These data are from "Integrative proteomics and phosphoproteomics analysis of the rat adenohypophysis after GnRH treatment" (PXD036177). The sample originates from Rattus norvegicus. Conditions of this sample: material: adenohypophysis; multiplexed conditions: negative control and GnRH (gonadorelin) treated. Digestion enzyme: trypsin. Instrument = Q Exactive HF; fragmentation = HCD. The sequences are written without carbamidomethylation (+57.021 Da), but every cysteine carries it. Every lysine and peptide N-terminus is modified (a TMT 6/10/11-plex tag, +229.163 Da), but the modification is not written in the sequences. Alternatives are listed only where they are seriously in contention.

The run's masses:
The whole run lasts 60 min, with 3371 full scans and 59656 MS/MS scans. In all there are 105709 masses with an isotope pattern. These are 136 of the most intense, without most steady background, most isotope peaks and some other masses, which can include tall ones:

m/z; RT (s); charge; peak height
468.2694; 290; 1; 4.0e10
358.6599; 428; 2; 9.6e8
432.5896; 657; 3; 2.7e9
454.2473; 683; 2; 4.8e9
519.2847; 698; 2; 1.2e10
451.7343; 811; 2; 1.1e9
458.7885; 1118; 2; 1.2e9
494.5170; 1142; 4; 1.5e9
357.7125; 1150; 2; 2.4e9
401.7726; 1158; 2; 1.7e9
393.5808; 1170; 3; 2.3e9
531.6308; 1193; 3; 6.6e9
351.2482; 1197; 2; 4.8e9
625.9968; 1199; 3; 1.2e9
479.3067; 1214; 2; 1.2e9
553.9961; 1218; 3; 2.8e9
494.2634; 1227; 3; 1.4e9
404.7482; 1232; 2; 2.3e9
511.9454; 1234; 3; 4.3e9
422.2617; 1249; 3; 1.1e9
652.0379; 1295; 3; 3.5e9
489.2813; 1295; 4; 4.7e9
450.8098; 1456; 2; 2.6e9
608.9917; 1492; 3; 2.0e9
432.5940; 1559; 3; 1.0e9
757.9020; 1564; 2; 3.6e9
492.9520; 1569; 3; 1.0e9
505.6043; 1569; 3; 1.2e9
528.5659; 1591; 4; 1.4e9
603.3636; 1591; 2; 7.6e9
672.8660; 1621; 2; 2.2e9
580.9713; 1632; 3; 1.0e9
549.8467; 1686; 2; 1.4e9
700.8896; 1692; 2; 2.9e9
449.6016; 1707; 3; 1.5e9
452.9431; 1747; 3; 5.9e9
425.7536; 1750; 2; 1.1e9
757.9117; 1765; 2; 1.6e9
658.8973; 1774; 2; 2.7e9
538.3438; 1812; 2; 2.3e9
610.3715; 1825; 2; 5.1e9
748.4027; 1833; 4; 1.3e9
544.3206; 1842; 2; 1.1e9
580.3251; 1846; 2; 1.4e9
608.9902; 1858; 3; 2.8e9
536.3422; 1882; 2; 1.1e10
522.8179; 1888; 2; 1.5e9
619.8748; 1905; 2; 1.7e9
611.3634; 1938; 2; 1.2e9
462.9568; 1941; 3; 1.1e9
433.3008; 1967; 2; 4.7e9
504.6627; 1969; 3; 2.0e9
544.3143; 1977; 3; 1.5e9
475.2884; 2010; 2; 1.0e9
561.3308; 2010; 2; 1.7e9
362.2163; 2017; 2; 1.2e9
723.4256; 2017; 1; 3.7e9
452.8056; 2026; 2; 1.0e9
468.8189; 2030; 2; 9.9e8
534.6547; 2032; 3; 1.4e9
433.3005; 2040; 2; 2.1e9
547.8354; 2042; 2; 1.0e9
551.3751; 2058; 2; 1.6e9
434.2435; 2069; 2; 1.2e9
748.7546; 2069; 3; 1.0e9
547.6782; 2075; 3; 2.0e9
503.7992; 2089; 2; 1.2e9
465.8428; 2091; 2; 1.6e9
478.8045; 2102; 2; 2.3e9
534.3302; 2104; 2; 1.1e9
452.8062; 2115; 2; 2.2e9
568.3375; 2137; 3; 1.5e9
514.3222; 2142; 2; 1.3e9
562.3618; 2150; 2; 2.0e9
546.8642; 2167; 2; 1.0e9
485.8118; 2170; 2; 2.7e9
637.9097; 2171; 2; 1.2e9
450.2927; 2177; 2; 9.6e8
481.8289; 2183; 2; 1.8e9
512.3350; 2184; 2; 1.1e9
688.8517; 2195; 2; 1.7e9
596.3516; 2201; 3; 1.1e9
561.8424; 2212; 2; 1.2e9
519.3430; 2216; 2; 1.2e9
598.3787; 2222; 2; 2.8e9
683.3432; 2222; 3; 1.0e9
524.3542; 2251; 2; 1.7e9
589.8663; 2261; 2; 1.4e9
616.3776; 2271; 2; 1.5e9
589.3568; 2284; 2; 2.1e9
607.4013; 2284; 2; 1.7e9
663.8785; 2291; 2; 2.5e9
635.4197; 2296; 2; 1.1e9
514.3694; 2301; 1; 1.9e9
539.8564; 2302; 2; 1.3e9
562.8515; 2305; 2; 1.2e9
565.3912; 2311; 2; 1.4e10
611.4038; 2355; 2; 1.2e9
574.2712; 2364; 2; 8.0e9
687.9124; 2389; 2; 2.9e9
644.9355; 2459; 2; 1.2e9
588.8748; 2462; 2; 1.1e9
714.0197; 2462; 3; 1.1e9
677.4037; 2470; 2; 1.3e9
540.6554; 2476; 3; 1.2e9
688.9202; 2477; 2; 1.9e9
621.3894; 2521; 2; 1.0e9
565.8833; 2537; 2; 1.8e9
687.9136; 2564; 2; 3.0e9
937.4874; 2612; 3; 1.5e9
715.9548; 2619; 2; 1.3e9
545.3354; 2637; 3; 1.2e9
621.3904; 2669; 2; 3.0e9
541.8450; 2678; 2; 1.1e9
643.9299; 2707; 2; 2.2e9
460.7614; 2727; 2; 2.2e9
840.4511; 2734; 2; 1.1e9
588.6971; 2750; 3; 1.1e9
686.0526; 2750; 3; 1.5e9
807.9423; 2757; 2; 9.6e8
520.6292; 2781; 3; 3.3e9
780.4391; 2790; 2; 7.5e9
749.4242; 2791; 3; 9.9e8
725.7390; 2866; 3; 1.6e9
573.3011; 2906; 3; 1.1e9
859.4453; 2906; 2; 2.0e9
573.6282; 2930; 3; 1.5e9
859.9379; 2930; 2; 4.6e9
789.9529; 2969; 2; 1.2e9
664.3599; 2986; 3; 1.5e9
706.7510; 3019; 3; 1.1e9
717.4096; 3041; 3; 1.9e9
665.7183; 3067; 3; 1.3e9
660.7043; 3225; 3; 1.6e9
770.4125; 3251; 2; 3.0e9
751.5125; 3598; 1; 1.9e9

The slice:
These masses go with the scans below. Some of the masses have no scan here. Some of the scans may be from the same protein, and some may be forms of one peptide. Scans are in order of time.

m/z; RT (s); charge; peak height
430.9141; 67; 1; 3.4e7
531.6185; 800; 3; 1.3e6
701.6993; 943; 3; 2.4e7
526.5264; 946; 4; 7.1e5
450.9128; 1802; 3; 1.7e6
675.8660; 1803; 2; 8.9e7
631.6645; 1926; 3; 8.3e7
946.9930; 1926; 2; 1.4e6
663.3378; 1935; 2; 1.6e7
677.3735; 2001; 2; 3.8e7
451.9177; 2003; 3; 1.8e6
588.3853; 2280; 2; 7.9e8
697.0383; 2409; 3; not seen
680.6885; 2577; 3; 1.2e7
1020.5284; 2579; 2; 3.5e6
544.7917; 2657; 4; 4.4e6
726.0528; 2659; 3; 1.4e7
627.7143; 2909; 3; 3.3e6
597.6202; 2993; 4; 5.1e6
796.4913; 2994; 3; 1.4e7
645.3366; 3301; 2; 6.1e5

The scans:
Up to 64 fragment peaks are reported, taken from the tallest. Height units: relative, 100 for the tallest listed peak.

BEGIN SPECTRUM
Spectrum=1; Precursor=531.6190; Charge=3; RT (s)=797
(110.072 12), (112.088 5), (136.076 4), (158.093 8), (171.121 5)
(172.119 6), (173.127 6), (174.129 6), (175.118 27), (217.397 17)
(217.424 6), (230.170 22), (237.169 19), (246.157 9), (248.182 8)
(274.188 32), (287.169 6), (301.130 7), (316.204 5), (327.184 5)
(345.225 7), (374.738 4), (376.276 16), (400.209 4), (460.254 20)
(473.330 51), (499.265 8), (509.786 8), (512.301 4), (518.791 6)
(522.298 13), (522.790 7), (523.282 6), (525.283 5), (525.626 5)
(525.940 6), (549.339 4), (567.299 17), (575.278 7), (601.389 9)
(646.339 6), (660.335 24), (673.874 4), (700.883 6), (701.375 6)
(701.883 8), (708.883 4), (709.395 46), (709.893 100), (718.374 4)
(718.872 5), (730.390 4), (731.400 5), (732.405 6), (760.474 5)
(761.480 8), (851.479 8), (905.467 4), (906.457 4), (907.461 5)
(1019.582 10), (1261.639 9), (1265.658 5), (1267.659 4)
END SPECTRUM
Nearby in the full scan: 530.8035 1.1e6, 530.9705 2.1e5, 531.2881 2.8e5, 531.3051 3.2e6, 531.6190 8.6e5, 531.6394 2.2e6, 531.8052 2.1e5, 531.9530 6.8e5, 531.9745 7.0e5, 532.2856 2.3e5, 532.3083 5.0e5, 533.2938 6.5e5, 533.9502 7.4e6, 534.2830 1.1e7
Assignments:
  274.188 y2
  175.118 y1
  660.335 b9(2+)
  230.170 tag ion
  460.254 y4
  567.299 b7(2+)
  509.786 b6(2+)
  158.093 y1-17
  575.278 y5
  525.940 precursor-17(3+)
  112.088 imm. R-17
  549.339 b2
  136.076 imm. Y
Assignment: RYQVNQN[Deamidated]GEVR
Estimated confidence: 95%
Could also be: none in contention
Source protein: 5'-3' exoribonuclease 1 (Xrn1, D4ABN8)

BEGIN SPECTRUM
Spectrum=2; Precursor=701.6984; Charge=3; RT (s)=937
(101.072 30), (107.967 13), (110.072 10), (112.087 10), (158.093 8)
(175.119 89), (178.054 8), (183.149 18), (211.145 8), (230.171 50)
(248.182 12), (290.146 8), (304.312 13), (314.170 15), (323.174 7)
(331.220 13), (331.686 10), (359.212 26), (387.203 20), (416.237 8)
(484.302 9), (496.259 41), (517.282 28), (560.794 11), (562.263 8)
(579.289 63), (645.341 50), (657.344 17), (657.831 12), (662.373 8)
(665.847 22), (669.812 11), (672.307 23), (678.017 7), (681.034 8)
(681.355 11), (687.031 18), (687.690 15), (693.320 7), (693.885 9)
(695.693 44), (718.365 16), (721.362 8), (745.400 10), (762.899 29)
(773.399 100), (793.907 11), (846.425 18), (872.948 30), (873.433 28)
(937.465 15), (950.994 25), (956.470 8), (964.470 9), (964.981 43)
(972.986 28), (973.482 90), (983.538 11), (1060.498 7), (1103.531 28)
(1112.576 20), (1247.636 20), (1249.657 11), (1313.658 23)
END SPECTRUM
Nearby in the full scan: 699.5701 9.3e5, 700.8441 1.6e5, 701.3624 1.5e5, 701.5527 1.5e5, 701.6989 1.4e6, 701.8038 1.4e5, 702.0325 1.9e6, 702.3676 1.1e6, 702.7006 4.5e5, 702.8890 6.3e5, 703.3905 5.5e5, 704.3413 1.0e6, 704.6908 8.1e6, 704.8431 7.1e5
Assignments:
  773.399 b5
  973.482 y8-18
  175.119 y1
  579.289 y5
  645.341 b4
  230.171 tag ion
  695.693 precursor-18(3+)
  964.981 b15(2+)
  496.259 y8(2+)
  872.948 y15(2+)
  101.072 imm. Q
  762.899 b11(2+)
  1103.531 y9-17
  517.282 b3
  359.212 b1
  1313.658 y11-17
  665.847 y11(2+)
  1112.576 b8
  846.425 y7-17
  183.149 internal PI-28
  657.344 y11-17(2+)
  718.365 y6-17
  331.220 a1
  983.538 b7
  793.907 y13(2+)
  112.087 imm. R-17
  745.400 a5
  211.145 internal PI
  416.237 b2
  562.263 y5-17
  721.362 y12-17(2+)
  290.146 y5(2+)
  158.093 y1-17
  956.470 b15-17(2+)
Assignment: EGTQQPIEQQRPSGYR
Estimated confidence: 99%
Could also be: none in contention
Source protein: Immunoglobulin superfamily member 1 (Igsf1, Q925N6)

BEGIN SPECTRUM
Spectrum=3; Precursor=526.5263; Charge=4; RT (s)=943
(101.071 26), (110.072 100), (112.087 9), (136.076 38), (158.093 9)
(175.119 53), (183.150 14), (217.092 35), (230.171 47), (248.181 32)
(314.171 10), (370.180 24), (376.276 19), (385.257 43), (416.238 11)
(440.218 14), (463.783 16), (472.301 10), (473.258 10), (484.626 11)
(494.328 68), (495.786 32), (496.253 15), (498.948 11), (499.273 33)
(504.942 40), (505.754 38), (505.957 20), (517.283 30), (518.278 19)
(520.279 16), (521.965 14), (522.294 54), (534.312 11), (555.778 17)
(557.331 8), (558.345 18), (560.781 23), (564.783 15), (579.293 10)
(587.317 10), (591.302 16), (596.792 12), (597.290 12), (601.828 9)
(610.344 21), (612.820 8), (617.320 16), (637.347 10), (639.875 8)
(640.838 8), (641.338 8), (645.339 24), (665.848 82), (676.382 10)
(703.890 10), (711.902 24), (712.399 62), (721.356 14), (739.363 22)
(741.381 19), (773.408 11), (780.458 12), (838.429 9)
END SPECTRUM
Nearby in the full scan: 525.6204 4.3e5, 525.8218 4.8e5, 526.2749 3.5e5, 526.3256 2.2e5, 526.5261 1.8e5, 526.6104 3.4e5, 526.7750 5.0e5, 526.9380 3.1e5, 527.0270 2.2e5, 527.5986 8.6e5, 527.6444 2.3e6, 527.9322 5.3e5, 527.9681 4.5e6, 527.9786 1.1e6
Same neutral mass as scan 2, in a different charge state and at about the same time. The peaks in common include that scan's b2, b3, b4, b5, y1, y5, y8(2+) and y11(2+).
Assignments:
  665.848 y11(2+)
  175.119 y1
  230.171 tag ion
  136.076 imm. Y
  499.273 b3-18
  517.283 b3
  101.071 imm. Q
  645.339 b4
  560.781 y9(2+)
  617.320 y10(2+)
  496.253 y8(2+)
  721.356 y12-17(2+)
  416.238 b2
  773.408 b5
  579.293 y5
  158.093 y1-17
  112.087 imm. R-17
Assignment: EGTQQPIEQQRPSGYR
Estimated confidence: 99%
Could also be: none in contention
Source protein: Immunoglobulin superfamily member 1 (Igsf1, Q925N6)
Probably mixed in: HEAGDVMGGHAIR (3+), giving y6 610.344, b5 739.363, y7 741.381, b6 838.429

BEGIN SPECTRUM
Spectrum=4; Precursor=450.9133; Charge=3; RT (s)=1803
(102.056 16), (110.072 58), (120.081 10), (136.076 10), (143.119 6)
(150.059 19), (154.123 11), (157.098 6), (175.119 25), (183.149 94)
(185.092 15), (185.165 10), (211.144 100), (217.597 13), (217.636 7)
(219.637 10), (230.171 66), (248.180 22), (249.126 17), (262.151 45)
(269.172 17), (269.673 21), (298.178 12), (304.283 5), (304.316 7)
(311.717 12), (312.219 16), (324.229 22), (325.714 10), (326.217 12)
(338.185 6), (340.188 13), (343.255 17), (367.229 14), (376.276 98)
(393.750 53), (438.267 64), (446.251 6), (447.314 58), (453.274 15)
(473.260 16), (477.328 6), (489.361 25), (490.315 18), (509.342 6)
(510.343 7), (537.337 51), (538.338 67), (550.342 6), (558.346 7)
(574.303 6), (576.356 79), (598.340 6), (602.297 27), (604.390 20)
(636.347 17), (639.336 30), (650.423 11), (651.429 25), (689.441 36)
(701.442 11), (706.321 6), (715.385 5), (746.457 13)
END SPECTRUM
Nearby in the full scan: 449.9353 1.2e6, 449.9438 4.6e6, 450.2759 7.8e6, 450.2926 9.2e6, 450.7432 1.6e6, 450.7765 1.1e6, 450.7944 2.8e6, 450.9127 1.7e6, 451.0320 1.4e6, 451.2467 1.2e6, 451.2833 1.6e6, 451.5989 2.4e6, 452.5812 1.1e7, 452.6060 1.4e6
Assignments:
  230.171 tag ion
  602.297 b3
  175.119 y1
  636.347 y5
  102.056 imm. E
  473.260 b2
  136.076 imm. Y
  338.185 y2
  574.303 a3
  715.385 b4
Assignment: NEELGQLYR
Estimated confidence: 90%
Could also be: none in contention
Source protein: Pyridoxine-5'-phosphate oxidase (Pnpo, O88794)

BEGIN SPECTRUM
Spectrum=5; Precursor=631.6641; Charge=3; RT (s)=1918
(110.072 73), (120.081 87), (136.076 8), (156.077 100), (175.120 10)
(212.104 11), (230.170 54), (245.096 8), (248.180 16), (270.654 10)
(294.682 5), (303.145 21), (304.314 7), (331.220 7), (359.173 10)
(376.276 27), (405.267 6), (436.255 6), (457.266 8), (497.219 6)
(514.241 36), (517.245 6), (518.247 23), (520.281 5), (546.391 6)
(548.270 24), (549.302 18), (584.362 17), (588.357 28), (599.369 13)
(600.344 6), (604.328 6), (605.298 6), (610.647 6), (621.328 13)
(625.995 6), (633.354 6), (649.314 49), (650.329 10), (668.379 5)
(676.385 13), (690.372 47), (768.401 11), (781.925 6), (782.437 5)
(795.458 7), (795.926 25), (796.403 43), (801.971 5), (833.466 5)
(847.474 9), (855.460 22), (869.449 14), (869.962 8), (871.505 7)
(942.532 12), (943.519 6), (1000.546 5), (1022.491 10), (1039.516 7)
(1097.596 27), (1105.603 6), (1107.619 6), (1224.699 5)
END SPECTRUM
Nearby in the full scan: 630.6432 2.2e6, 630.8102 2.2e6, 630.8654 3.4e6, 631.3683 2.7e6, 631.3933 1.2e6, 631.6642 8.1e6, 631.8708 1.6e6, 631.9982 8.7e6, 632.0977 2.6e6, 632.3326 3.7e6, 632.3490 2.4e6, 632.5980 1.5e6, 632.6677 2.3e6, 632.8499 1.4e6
Assignments:
  156.077 y1
  120.081 imm. F
  110.072 imm. H
  230.170 tag ion
  649.314 b4
  690.372 b8(2+)
  514.241 y4
  1097.596 y7
  795.926 b10(2+)
  548.270 b3
  303.145 y2
  549.302 y7(2+)
  584.362 internal PEK
  869.449 b11(2+)
  621.328 a4
  942.532 internal PEKPNF
  212.104 internal PN
  359.173 internal PNF
  1022.491 b7
  871.505 y5
  795.458 internal PEKPN
  331.220 b1
  436.255 y5(2+)
  497.219 y4-17
  625.995 precursor-17(3+)
  1000.546 y6
  520.281 a3
Assignment: TGCTFPEKPNFH
Estimated confidence: 99%
Could also be: none in contention
Source protein: a variant or close relative of Adenosine kinase (Adk, Q64640)

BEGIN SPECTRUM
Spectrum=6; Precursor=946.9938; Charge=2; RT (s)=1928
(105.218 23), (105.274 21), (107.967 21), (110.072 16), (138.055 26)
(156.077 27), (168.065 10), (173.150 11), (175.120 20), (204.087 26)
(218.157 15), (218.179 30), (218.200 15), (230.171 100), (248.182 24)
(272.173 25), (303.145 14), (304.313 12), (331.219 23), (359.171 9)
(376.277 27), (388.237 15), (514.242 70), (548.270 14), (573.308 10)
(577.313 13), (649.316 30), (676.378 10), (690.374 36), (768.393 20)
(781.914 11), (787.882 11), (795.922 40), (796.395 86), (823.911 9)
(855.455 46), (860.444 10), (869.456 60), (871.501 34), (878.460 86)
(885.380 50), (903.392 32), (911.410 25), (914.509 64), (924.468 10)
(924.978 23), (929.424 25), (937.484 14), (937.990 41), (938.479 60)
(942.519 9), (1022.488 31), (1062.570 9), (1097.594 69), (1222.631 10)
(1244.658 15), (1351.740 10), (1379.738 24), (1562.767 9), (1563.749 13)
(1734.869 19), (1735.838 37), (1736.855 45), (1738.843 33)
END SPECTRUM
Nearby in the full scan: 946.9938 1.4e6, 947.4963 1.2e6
The same neutral mass as scan 5, at another charge and at about the same time. The peaks in common include that scan's b8(2+), b10(2+), b11(2+), y1, y2, y4, y5 and y7.
Assignments:
  230.171 tag ion
  796.395 b5
  514.242 y4
  1097.594 y7
  938.479 precursor-17(2+)
  869.456 b11(2+)
  937.990 precursor-18(2+)
  795.922 b10(2+)
  690.374 b8(2+)
  871.501 y5
  1022.488 b7
  649.316 b4
  156.077 y1
  1379.738 b8
  331.219 b1
  768.393 a5
  110.072 imm. H
  1244.658 y8
  388.237 b2
  548.270 b3
  303.145 y2
  860.444 b11-18(2+)
  1351.740 a8
  359.171 internal PNF
  1562.767 y11
  942.519 internal PEKPNF
Assignment: TGCTFPEKPNFH
Estimated confidence: 99%
Could also be: none in contention
Source protein: a variant or close relative of Adenosine kinase (Adk, Q64640)

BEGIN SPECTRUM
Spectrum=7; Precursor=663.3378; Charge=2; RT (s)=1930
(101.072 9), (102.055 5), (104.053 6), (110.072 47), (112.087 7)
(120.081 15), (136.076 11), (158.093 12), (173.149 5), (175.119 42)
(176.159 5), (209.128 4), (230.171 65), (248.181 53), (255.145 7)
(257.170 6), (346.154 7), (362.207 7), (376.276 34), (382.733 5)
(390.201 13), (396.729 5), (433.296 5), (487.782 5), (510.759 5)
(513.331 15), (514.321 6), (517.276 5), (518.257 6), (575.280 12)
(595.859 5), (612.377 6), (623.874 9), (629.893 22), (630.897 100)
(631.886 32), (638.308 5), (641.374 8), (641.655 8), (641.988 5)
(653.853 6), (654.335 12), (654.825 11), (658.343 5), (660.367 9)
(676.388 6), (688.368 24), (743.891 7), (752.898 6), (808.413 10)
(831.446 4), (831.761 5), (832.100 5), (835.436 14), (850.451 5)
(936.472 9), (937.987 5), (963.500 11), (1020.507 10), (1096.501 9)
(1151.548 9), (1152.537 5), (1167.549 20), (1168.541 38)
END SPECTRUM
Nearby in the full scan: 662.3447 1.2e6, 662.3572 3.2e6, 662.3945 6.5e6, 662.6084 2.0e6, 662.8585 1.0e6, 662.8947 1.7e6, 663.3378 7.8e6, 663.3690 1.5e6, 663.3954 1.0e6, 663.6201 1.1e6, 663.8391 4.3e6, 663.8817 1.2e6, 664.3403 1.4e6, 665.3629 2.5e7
Assignments:
  230.171 tag ion
  175.119 y1
  688.368 b4
  120.081 imm. F
  835.436 b5
  390.201 b1
  158.093 y1-17
  575.280 b3
  654.335 precursor-18(2+)
  654.825 precursor-17(2+)
  963.500 b6
  808.413 y7
  1020.507 b7
  936.472 y8
  1151.548 b8
  660.367 a4
  101.072 imm. Q
  362.207 a1
  346.154 y3-17
  112.087 imm. R-17
  104.053 imm. M
  518.257 b2
  638.308 y5
Assignment: CQGIFQGMR
Estimated confidence: 99%
Could also be: none in contention
Source protein: Immunoglobulin superfamily member 1 (Igsf1, Q925N6)

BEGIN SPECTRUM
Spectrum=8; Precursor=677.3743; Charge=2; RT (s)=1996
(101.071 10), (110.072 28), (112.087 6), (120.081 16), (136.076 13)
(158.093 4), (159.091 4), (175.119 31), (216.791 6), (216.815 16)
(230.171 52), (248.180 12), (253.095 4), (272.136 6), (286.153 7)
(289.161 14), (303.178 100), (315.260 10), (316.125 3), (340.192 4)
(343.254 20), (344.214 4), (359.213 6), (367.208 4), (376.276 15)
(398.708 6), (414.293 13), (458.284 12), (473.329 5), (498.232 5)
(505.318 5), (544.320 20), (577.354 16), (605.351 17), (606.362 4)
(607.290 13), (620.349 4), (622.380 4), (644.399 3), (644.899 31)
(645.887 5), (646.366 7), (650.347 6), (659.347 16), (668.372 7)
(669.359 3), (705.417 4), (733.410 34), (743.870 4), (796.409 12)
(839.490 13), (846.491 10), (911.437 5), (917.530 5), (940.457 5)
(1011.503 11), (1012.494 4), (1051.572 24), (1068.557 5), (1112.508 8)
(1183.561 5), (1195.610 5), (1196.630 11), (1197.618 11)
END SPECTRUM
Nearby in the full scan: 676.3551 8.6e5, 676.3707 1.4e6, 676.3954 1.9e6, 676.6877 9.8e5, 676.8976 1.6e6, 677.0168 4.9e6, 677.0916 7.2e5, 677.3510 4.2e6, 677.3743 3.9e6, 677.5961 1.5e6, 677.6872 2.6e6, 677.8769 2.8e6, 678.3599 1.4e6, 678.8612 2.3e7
Assignments:
  303.178 y2
  230.171 tag ion
  175.119 y1
  1051.572 b7
  343.254 b1
  577.354 b3
  136.076 imm. Y
  414.293 b2
  839.490 b5
  1011.503 y8
  101.071 imm. Q
  315.260 a1
  286.153 y2-17
  668.372 precursor-18(2+)
  112.087 imm. R-17
  940.457 y7
  498.232 y4-17
  158.093 y1-17
Assignment: IAYVYPDQR
Estimated confidence: 99%
Could also be: none in contention
Source protein: Histone-lysine N-methyltransferase SETD7 (Setd7, A0A8I6A0F7)
Probably mixed in: EVFQIASNDHDAAINR (3+), giving y2 289.161, b2 458.284, y5 544.320, b3 605.351, y6 659.347, b4 733.410, y7 796.409, b5 846.491, y8 911.437, b6 917.530, y10 1112.508

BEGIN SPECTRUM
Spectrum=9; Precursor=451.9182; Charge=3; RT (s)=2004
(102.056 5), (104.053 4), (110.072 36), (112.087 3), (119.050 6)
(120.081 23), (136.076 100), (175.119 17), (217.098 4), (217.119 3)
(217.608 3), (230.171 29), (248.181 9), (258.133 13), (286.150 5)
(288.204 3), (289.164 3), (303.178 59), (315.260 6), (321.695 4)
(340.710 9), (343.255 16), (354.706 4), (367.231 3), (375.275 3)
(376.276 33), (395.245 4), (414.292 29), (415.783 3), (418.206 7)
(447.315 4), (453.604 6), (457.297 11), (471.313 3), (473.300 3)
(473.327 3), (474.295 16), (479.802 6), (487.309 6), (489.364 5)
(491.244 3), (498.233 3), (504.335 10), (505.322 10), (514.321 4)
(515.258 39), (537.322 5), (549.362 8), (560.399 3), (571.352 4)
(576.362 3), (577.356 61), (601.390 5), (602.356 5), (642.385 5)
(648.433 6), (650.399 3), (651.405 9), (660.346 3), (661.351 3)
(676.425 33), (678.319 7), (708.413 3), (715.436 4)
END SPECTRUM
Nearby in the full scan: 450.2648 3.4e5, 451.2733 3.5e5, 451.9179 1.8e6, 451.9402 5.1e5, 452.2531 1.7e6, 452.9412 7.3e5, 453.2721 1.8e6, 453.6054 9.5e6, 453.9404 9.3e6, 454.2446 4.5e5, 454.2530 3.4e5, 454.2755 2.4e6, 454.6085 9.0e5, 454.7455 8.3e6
The same neutral mass as scan 8, in a different charge state and at about the same time. Shared peaks include scan 8's b1, b2, b3, y1 and y2.
Assignments:
  136.076 imm. Y
  577.356 b3
  303.178 y2
  515.258 y4
  676.425 b4
  414.292 b2
  230.171 tag ion
  175.119 y1
  343.255 b1
  258.133 y4(2+)
  549.362 a3
  678.319 y5
  418.206 y3
  648.433 a4
  315.260 a1
  286.150 y2-17
  498.233 y4-17
  112.087 imm. R-17
Assignment: IAYVYPDQR
Estimated confidence: 99%
Could also be: none in contention
Source protein: Histone-lysine N-methyltransferase SETD7 (Setd7, A0A8I6A0F7)

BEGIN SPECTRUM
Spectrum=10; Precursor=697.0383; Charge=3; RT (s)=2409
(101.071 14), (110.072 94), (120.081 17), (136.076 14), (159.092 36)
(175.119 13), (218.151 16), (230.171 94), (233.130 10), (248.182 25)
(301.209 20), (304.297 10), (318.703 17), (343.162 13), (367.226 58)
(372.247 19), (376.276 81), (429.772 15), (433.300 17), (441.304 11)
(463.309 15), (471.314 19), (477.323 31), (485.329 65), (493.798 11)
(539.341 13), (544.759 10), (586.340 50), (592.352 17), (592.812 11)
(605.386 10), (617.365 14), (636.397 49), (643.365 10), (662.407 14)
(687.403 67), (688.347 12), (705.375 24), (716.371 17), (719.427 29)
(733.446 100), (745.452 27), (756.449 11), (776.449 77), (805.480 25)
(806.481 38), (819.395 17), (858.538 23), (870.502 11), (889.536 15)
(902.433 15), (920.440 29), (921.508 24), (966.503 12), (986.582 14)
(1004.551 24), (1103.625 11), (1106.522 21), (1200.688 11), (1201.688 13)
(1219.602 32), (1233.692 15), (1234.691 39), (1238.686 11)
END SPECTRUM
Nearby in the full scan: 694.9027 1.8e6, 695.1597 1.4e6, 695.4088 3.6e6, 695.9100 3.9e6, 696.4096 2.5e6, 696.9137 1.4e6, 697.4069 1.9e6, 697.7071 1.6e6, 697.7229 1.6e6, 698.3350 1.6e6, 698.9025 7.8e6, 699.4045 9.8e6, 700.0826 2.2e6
Assignments:
  733.446 y4
  110.072 imm. H
  230.171 tag ion
  376.276 y1
  367.226 y4(2+)
  636.397 y3
  159.092 imm. W
  1219.602 b8
  920.440 b6
  1106.522 b7
  819.395 b5
  318.703 y3(2+)
  902.433 b6-18
  101.071 imm. Q
  136.076 imm. Y
  539.341 y2
  688.347 b4
  870.502 y5
Assignment: DNTQMTWIHPPYK
Estimated confidence: 99%
Could also be: none in contention
Source protein: Immunoglobulin superfamily member 1 (Igsf1, Q925N6)

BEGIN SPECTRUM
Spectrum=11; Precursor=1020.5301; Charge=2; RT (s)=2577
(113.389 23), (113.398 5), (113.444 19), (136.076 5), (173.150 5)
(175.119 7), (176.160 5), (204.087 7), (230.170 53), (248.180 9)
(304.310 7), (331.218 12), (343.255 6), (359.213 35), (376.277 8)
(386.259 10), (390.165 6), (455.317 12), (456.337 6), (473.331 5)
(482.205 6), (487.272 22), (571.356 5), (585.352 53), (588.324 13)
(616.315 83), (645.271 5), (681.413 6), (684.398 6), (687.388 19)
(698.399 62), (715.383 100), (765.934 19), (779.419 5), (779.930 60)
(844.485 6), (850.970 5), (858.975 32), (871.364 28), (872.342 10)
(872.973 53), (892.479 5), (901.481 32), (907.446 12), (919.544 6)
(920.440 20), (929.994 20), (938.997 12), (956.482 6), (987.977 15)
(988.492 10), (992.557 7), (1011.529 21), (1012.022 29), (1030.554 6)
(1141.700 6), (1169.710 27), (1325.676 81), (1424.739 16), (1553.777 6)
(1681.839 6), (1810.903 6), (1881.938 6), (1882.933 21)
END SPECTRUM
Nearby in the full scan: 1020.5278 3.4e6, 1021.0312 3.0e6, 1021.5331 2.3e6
Assignments:
  715.383 b4
  616.315 b3
  1325.676 y9
  698.399 b8(2+)
  779.930 b9(2+)
  872.973 b10(2+)
  230.170 tag ion
  585.352 b6(2+)
  359.213 b1
  901.481 b11(2+)
  1012.022 precursor-17(2+)
  871.364 y7
  487.272 b2
  1011.529 precursor-18(2+)
  929.994 b12(2+)
  687.388 a4
  1424.739 y10
  588.324 a3
  455.317 internal PK
  331.218 a1
  482.205 y4
  1681.839 y12
  1553.777 y11
  390.165 internal PEY
  681.413 internal PKPE
  1030.554 internal PKPEYW
  136.076 imm. Y
  892.479 b11-18(2+)
  645.271 y5
Assignment: EQEVPKPEYWGGY
Estimated confidence: 99%
Could also be: none in contention
Source protein: Pyridoxine-5'-phosphate oxidase (Pnpo, O88794)

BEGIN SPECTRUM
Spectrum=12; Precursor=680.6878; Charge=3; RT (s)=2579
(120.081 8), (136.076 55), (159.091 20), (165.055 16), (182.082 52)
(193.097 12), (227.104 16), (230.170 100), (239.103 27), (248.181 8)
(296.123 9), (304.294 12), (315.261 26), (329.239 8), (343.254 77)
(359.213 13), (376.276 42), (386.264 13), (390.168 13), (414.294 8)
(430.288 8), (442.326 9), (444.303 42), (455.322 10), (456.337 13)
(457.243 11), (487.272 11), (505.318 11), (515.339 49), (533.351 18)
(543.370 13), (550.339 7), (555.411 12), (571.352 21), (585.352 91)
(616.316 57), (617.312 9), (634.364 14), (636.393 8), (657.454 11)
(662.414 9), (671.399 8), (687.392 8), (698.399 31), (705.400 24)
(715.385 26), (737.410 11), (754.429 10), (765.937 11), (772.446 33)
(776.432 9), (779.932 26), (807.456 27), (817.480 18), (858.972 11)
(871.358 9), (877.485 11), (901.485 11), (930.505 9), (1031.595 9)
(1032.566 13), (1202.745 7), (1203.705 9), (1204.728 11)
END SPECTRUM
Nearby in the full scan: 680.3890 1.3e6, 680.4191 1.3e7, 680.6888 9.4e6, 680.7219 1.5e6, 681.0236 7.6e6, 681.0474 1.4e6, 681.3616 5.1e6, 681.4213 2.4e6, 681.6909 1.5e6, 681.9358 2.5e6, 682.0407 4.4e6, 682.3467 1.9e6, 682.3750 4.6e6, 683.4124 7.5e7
Same neutral mass as scan 11, in a different charge state and at about the same time. Shared peaks include scan 11's b2, b3, b4, b6(2+), b8(2+), b9(2+), b11(2+) and y7.
Assignments:
  230.170 tag ion
  585.352 b6(2+)
  616.316 b3
  136.076 imm. Y
  182.082 y1
  698.399 b8(2+)
  239.103 y2
  715.385 b4
  779.932 b9(2+)
  159.091 imm. W
  359.213 b1
  390.168 internal PEY
  901.485 b11(2+)
  487.272 b2
  296.123 y3
  871.358 y7
  687.392 a4
Assignment: EQEVPKPEYWGGY
Estimated confidence: 99%
Could also be: none in contention
Source protein: Pyridoxine-5'-phosphate oxidase (Pnpo, O88794)

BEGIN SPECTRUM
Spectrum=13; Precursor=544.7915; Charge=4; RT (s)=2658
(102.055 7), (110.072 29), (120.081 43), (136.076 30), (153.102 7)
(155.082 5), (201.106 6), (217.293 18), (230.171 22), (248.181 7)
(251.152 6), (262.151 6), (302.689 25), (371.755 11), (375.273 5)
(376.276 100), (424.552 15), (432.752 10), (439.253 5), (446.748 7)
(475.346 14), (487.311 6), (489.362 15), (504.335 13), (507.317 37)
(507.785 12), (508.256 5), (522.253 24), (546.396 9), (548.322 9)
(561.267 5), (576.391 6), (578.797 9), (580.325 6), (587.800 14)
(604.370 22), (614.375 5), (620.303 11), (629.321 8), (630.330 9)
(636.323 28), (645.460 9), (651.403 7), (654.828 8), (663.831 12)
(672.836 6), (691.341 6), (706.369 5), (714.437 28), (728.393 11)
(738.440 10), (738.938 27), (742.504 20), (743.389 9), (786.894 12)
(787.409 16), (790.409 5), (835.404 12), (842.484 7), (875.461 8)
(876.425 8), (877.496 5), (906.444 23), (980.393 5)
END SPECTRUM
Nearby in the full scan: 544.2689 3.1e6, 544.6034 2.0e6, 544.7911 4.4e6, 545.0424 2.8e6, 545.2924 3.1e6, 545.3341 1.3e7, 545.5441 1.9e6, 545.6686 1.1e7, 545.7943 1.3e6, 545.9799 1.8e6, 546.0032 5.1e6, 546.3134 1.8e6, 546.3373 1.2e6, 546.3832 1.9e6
Assignments:
  376.276 y1
  120.081 imm. F
  507.317 y2
  110.072 imm. H
  302.689 y3(2+)
  522.253 b7(2+)
  906.444 b6
  230.171 tag ion
  604.370 y3
  663.831 b10-18(2+)
  835.404 b5
  786.894 b12(2+)
  578.797 b8(2+)
  629.321 b9(2+)
  102.055 imm. E
  672.836 b10(2+)
  251.152 internal HL
  706.369 b4
Assignment: EAFEEAHLTSLDPMK
Estimated confidence: 99%
Could also be: none in contention
Source protein: Pyridoxine-5'-phosphate oxidase (Pnpo, O88794)

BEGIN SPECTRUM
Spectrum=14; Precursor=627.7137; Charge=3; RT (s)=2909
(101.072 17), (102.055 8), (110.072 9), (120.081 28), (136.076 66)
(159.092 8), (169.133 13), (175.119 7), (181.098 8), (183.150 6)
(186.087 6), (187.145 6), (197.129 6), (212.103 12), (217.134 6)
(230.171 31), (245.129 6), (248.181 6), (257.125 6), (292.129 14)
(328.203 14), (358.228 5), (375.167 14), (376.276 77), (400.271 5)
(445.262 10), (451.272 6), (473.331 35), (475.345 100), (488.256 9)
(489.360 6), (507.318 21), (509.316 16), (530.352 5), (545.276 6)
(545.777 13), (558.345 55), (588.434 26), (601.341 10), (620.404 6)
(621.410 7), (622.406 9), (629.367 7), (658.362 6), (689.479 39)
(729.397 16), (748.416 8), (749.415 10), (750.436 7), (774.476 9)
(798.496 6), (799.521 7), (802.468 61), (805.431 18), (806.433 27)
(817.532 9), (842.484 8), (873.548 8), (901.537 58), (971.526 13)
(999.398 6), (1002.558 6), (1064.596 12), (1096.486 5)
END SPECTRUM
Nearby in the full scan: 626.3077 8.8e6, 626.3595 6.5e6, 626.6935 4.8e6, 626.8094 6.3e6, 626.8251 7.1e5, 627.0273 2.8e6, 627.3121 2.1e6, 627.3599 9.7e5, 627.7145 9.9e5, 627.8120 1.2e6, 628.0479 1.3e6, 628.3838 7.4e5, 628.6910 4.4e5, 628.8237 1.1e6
Assignments:
  475.345 y2
  376.276 y1
  136.076 imm. Y
  802.468 b5
  901.537 b6
  558.345 b3
  689.479 y4
  230.171 tag ion
  120.081 imm. F
  588.434 y3
  101.072 imm. Q
  292.129 internal YQ
  1064.596 b7
  445.262 b2
  817.532 y5
  774.476 a5
  873.548 a6
  799.521 y5-18
  245.129 internal PF
  217.134 internal PF-28
  358.228 b1
  530.352 a3
  400.271 y5-18(2+)
Assignment: QSLPFVYQTIVK
Estimated confidence: 99%
Could also be: none in contention
Source protein: 5'-3' exoribonuclease 1 (Xrn1, D4ABN8)

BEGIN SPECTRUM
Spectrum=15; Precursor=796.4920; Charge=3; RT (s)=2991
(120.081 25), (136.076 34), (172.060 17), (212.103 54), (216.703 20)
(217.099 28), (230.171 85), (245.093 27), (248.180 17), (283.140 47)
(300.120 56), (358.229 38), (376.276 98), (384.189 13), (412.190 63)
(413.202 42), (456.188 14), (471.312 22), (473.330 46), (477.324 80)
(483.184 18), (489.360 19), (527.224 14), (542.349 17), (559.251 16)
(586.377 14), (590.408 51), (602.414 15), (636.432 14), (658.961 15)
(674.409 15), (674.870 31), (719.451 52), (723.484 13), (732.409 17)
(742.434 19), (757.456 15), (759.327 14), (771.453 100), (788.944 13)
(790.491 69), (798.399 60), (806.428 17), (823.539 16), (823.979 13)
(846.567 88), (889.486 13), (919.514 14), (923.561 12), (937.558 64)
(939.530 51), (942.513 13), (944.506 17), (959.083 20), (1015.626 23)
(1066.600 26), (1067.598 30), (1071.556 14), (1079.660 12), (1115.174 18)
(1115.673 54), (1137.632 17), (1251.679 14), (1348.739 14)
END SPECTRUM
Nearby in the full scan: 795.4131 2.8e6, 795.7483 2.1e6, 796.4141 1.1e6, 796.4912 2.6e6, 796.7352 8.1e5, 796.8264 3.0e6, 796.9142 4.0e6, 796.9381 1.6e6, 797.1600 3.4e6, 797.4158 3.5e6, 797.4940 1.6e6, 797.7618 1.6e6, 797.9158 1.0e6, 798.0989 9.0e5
Assignments:
  771.453 b10(2+)
  376.276 y1
  846.567 y5
  230.171 tag ion
  790.491 precursor-18(3+)
  358.229 b1
  120.081 imm. F
  1015.626 y14(2+)
  471.312 b2
  959.083 y13(2+)
  489.360 y2
  742.434 b5
  542.349 b3
  658.961 y7(2+)
  602.414 y6(2+)
  1071.556 b8
  636.432 y3
  723.484 y8(2+)
  942.513 b7
  923.561 y12(2+)
Assignment: QLAAEAEELKPLFLK
Estimated confidence: 99%
Could also be: none in contention
Source protein: Sterol O-acyltransferase 1 (Soat1, O70536)

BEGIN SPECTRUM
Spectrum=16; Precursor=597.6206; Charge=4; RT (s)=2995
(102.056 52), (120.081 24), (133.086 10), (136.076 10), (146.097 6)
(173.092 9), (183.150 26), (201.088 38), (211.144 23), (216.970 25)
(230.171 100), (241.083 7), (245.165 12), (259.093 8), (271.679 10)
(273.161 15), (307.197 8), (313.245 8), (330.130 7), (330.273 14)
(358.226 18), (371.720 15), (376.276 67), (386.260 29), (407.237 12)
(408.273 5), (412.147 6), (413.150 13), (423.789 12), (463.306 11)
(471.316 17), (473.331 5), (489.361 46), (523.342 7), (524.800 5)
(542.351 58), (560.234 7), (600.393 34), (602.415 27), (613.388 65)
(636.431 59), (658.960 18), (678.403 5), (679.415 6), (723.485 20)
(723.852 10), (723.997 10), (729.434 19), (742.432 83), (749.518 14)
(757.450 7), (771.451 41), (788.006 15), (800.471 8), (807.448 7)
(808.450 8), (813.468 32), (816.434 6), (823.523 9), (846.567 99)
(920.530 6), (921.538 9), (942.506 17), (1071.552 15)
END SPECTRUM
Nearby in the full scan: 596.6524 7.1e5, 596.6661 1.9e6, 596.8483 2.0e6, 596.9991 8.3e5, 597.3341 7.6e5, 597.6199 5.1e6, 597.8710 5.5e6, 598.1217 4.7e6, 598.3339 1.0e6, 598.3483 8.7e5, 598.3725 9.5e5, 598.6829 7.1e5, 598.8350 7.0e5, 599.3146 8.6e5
The same neutral mass as scan 15, at another charge and at about the same time. The peaks in common include scan 15's b10(2+), y1, y2, y3, y5, y6(2+), y7(2+) and y8(2+).
Assignments:
  230.171 tag ion
  846.567 y5
  742.432 b5
  376.276 y1
  613.388 b4
  636.431 y3
  542.351 b3
  102.056 imm. E
  489.361 y2
  771.451 b10(2+)
  201.088 internal AE
  600.393 internal ELK
  813.468 b6
  602.415 y6(2+)
  183.150 internal PL-28
  120.081 imm. F
  211.144 internal PL
  723.485 y8(2+)
  729.434 internal EELK
  658.960 y7(2+)
  358.226 b1
  471.316 b2
  942.506 b7
  788.006 y9(2+)
  1071.552 b8
  749.518 y4
  423.789 y5(2+)
  823.523 y10(2+)
  173.092 internal AE-28
  259.093 internal EE
  330.130 internal EAE
  241.083 internal EE-18
Assignment: QLAAEAEELKPLFLK
Estimated confidence: 99%
Could also be: none in contention
Source protein: Sterol O-acyltransferase 1 (Soat1, O70536)

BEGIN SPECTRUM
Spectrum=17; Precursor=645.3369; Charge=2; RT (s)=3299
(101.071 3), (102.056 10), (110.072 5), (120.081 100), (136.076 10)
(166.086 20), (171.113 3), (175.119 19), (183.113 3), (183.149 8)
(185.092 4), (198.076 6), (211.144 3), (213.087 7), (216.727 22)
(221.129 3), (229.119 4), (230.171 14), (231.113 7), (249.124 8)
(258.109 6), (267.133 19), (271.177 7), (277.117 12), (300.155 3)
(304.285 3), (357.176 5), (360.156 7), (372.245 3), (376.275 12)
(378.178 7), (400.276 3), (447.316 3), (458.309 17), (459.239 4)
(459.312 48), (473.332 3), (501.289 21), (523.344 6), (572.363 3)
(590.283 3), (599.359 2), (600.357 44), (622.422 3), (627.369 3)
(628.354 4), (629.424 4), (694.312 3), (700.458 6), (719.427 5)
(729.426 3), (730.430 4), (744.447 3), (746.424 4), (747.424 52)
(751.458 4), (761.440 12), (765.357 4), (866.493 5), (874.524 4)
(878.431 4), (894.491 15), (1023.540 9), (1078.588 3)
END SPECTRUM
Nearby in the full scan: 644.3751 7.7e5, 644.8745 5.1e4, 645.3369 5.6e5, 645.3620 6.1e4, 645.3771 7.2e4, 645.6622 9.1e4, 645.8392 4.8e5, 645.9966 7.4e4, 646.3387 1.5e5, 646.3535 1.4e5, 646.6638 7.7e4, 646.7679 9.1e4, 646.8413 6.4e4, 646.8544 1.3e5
Assignments:
  120.081 imm. F
  747.424 b5
  600.357 b4
  501.289 b3
  166.086 y1
  267.133 y2
  894.491 b6
  230.171 tag ion
  277.117 internal FE
  102.056 imm. E
  1023.540 b7
  249.124 y2-18
  719.427 a5
  866.493 a6
  229.119 internal EV
  572.363 a4
  372.245 b2
  300.155 internal AEV
Assignment: AAEVFFETF
Estimated confidence: 99%
Could also be: none in contention
Source protein: Alpha-centractin (Actr1a, P85515)

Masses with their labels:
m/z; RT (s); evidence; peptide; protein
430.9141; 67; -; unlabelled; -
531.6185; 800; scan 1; RYQVNQN[Deamidated]GEVR; Xrn1
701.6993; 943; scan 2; EGTQQPIEQQRPSGYR; Igsf1
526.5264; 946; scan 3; EGTQQPIEQQRPSGYR; Igsf1
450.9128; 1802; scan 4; NEELGQLYR; Pnpo
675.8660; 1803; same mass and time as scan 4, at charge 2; NEELGQLYR; Pnpo
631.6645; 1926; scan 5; TGCTFPEKPNFH; a variant or close relative of Adk
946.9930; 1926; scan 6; TGCTFPEKPNFH; a variant or close relative of Adk
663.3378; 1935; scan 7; CQGIFQGMR; Igsf1
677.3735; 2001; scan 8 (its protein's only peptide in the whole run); IAYVYPDQR; Setd7 (rests on one peptide)
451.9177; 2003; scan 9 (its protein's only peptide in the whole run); IAYVYPDQR; Setd7 (rests on one peptide)
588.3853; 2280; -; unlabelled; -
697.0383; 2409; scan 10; DNTQMTWIHPPYK; Igsf1
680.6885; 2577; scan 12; EQEVPKPEYWGGY; Pnpo
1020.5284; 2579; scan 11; EQEVPKPEYWGGY; Pnpo
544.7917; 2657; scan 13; EAFEEAHLTSLDPMK; Pnpo
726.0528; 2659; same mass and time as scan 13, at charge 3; EAFEEAHLTSLDPMK; Pnpo
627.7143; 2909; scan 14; QSLPFVYQTIVK; Xrn1
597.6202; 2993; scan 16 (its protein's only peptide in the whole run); QLAAEAEELKPLFLK; Soat1 (rests on one peptide)
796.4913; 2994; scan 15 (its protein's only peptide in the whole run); QLAAEAEELKPLFLK; Soat1 (rests on one peptide)
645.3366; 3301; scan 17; AAEVFFETF; Actr1a

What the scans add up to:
- Scans 1 and 14: 2 peptides of 5'-3' exoribonuclease 1 (Xrn1, D4ABN8). These scans cover residues 805-815 and 823-834 of its 1719 residues.
- Scans 2, 3, 7 and 10: 3 peptides of Immunoglobulin superfamily member 1 (Igsf1, Q925N6). These scans cover residues 64-76, 879-887 and 1085-1100 of its 1320 residues.
- Scans 4, 11, 12 and 13: 3 peptides of Pyridoxine-5'-phosphate oxidase (Pnpo, O88794). These scans cover residues 46-60 and 188-209 of its 261 residues.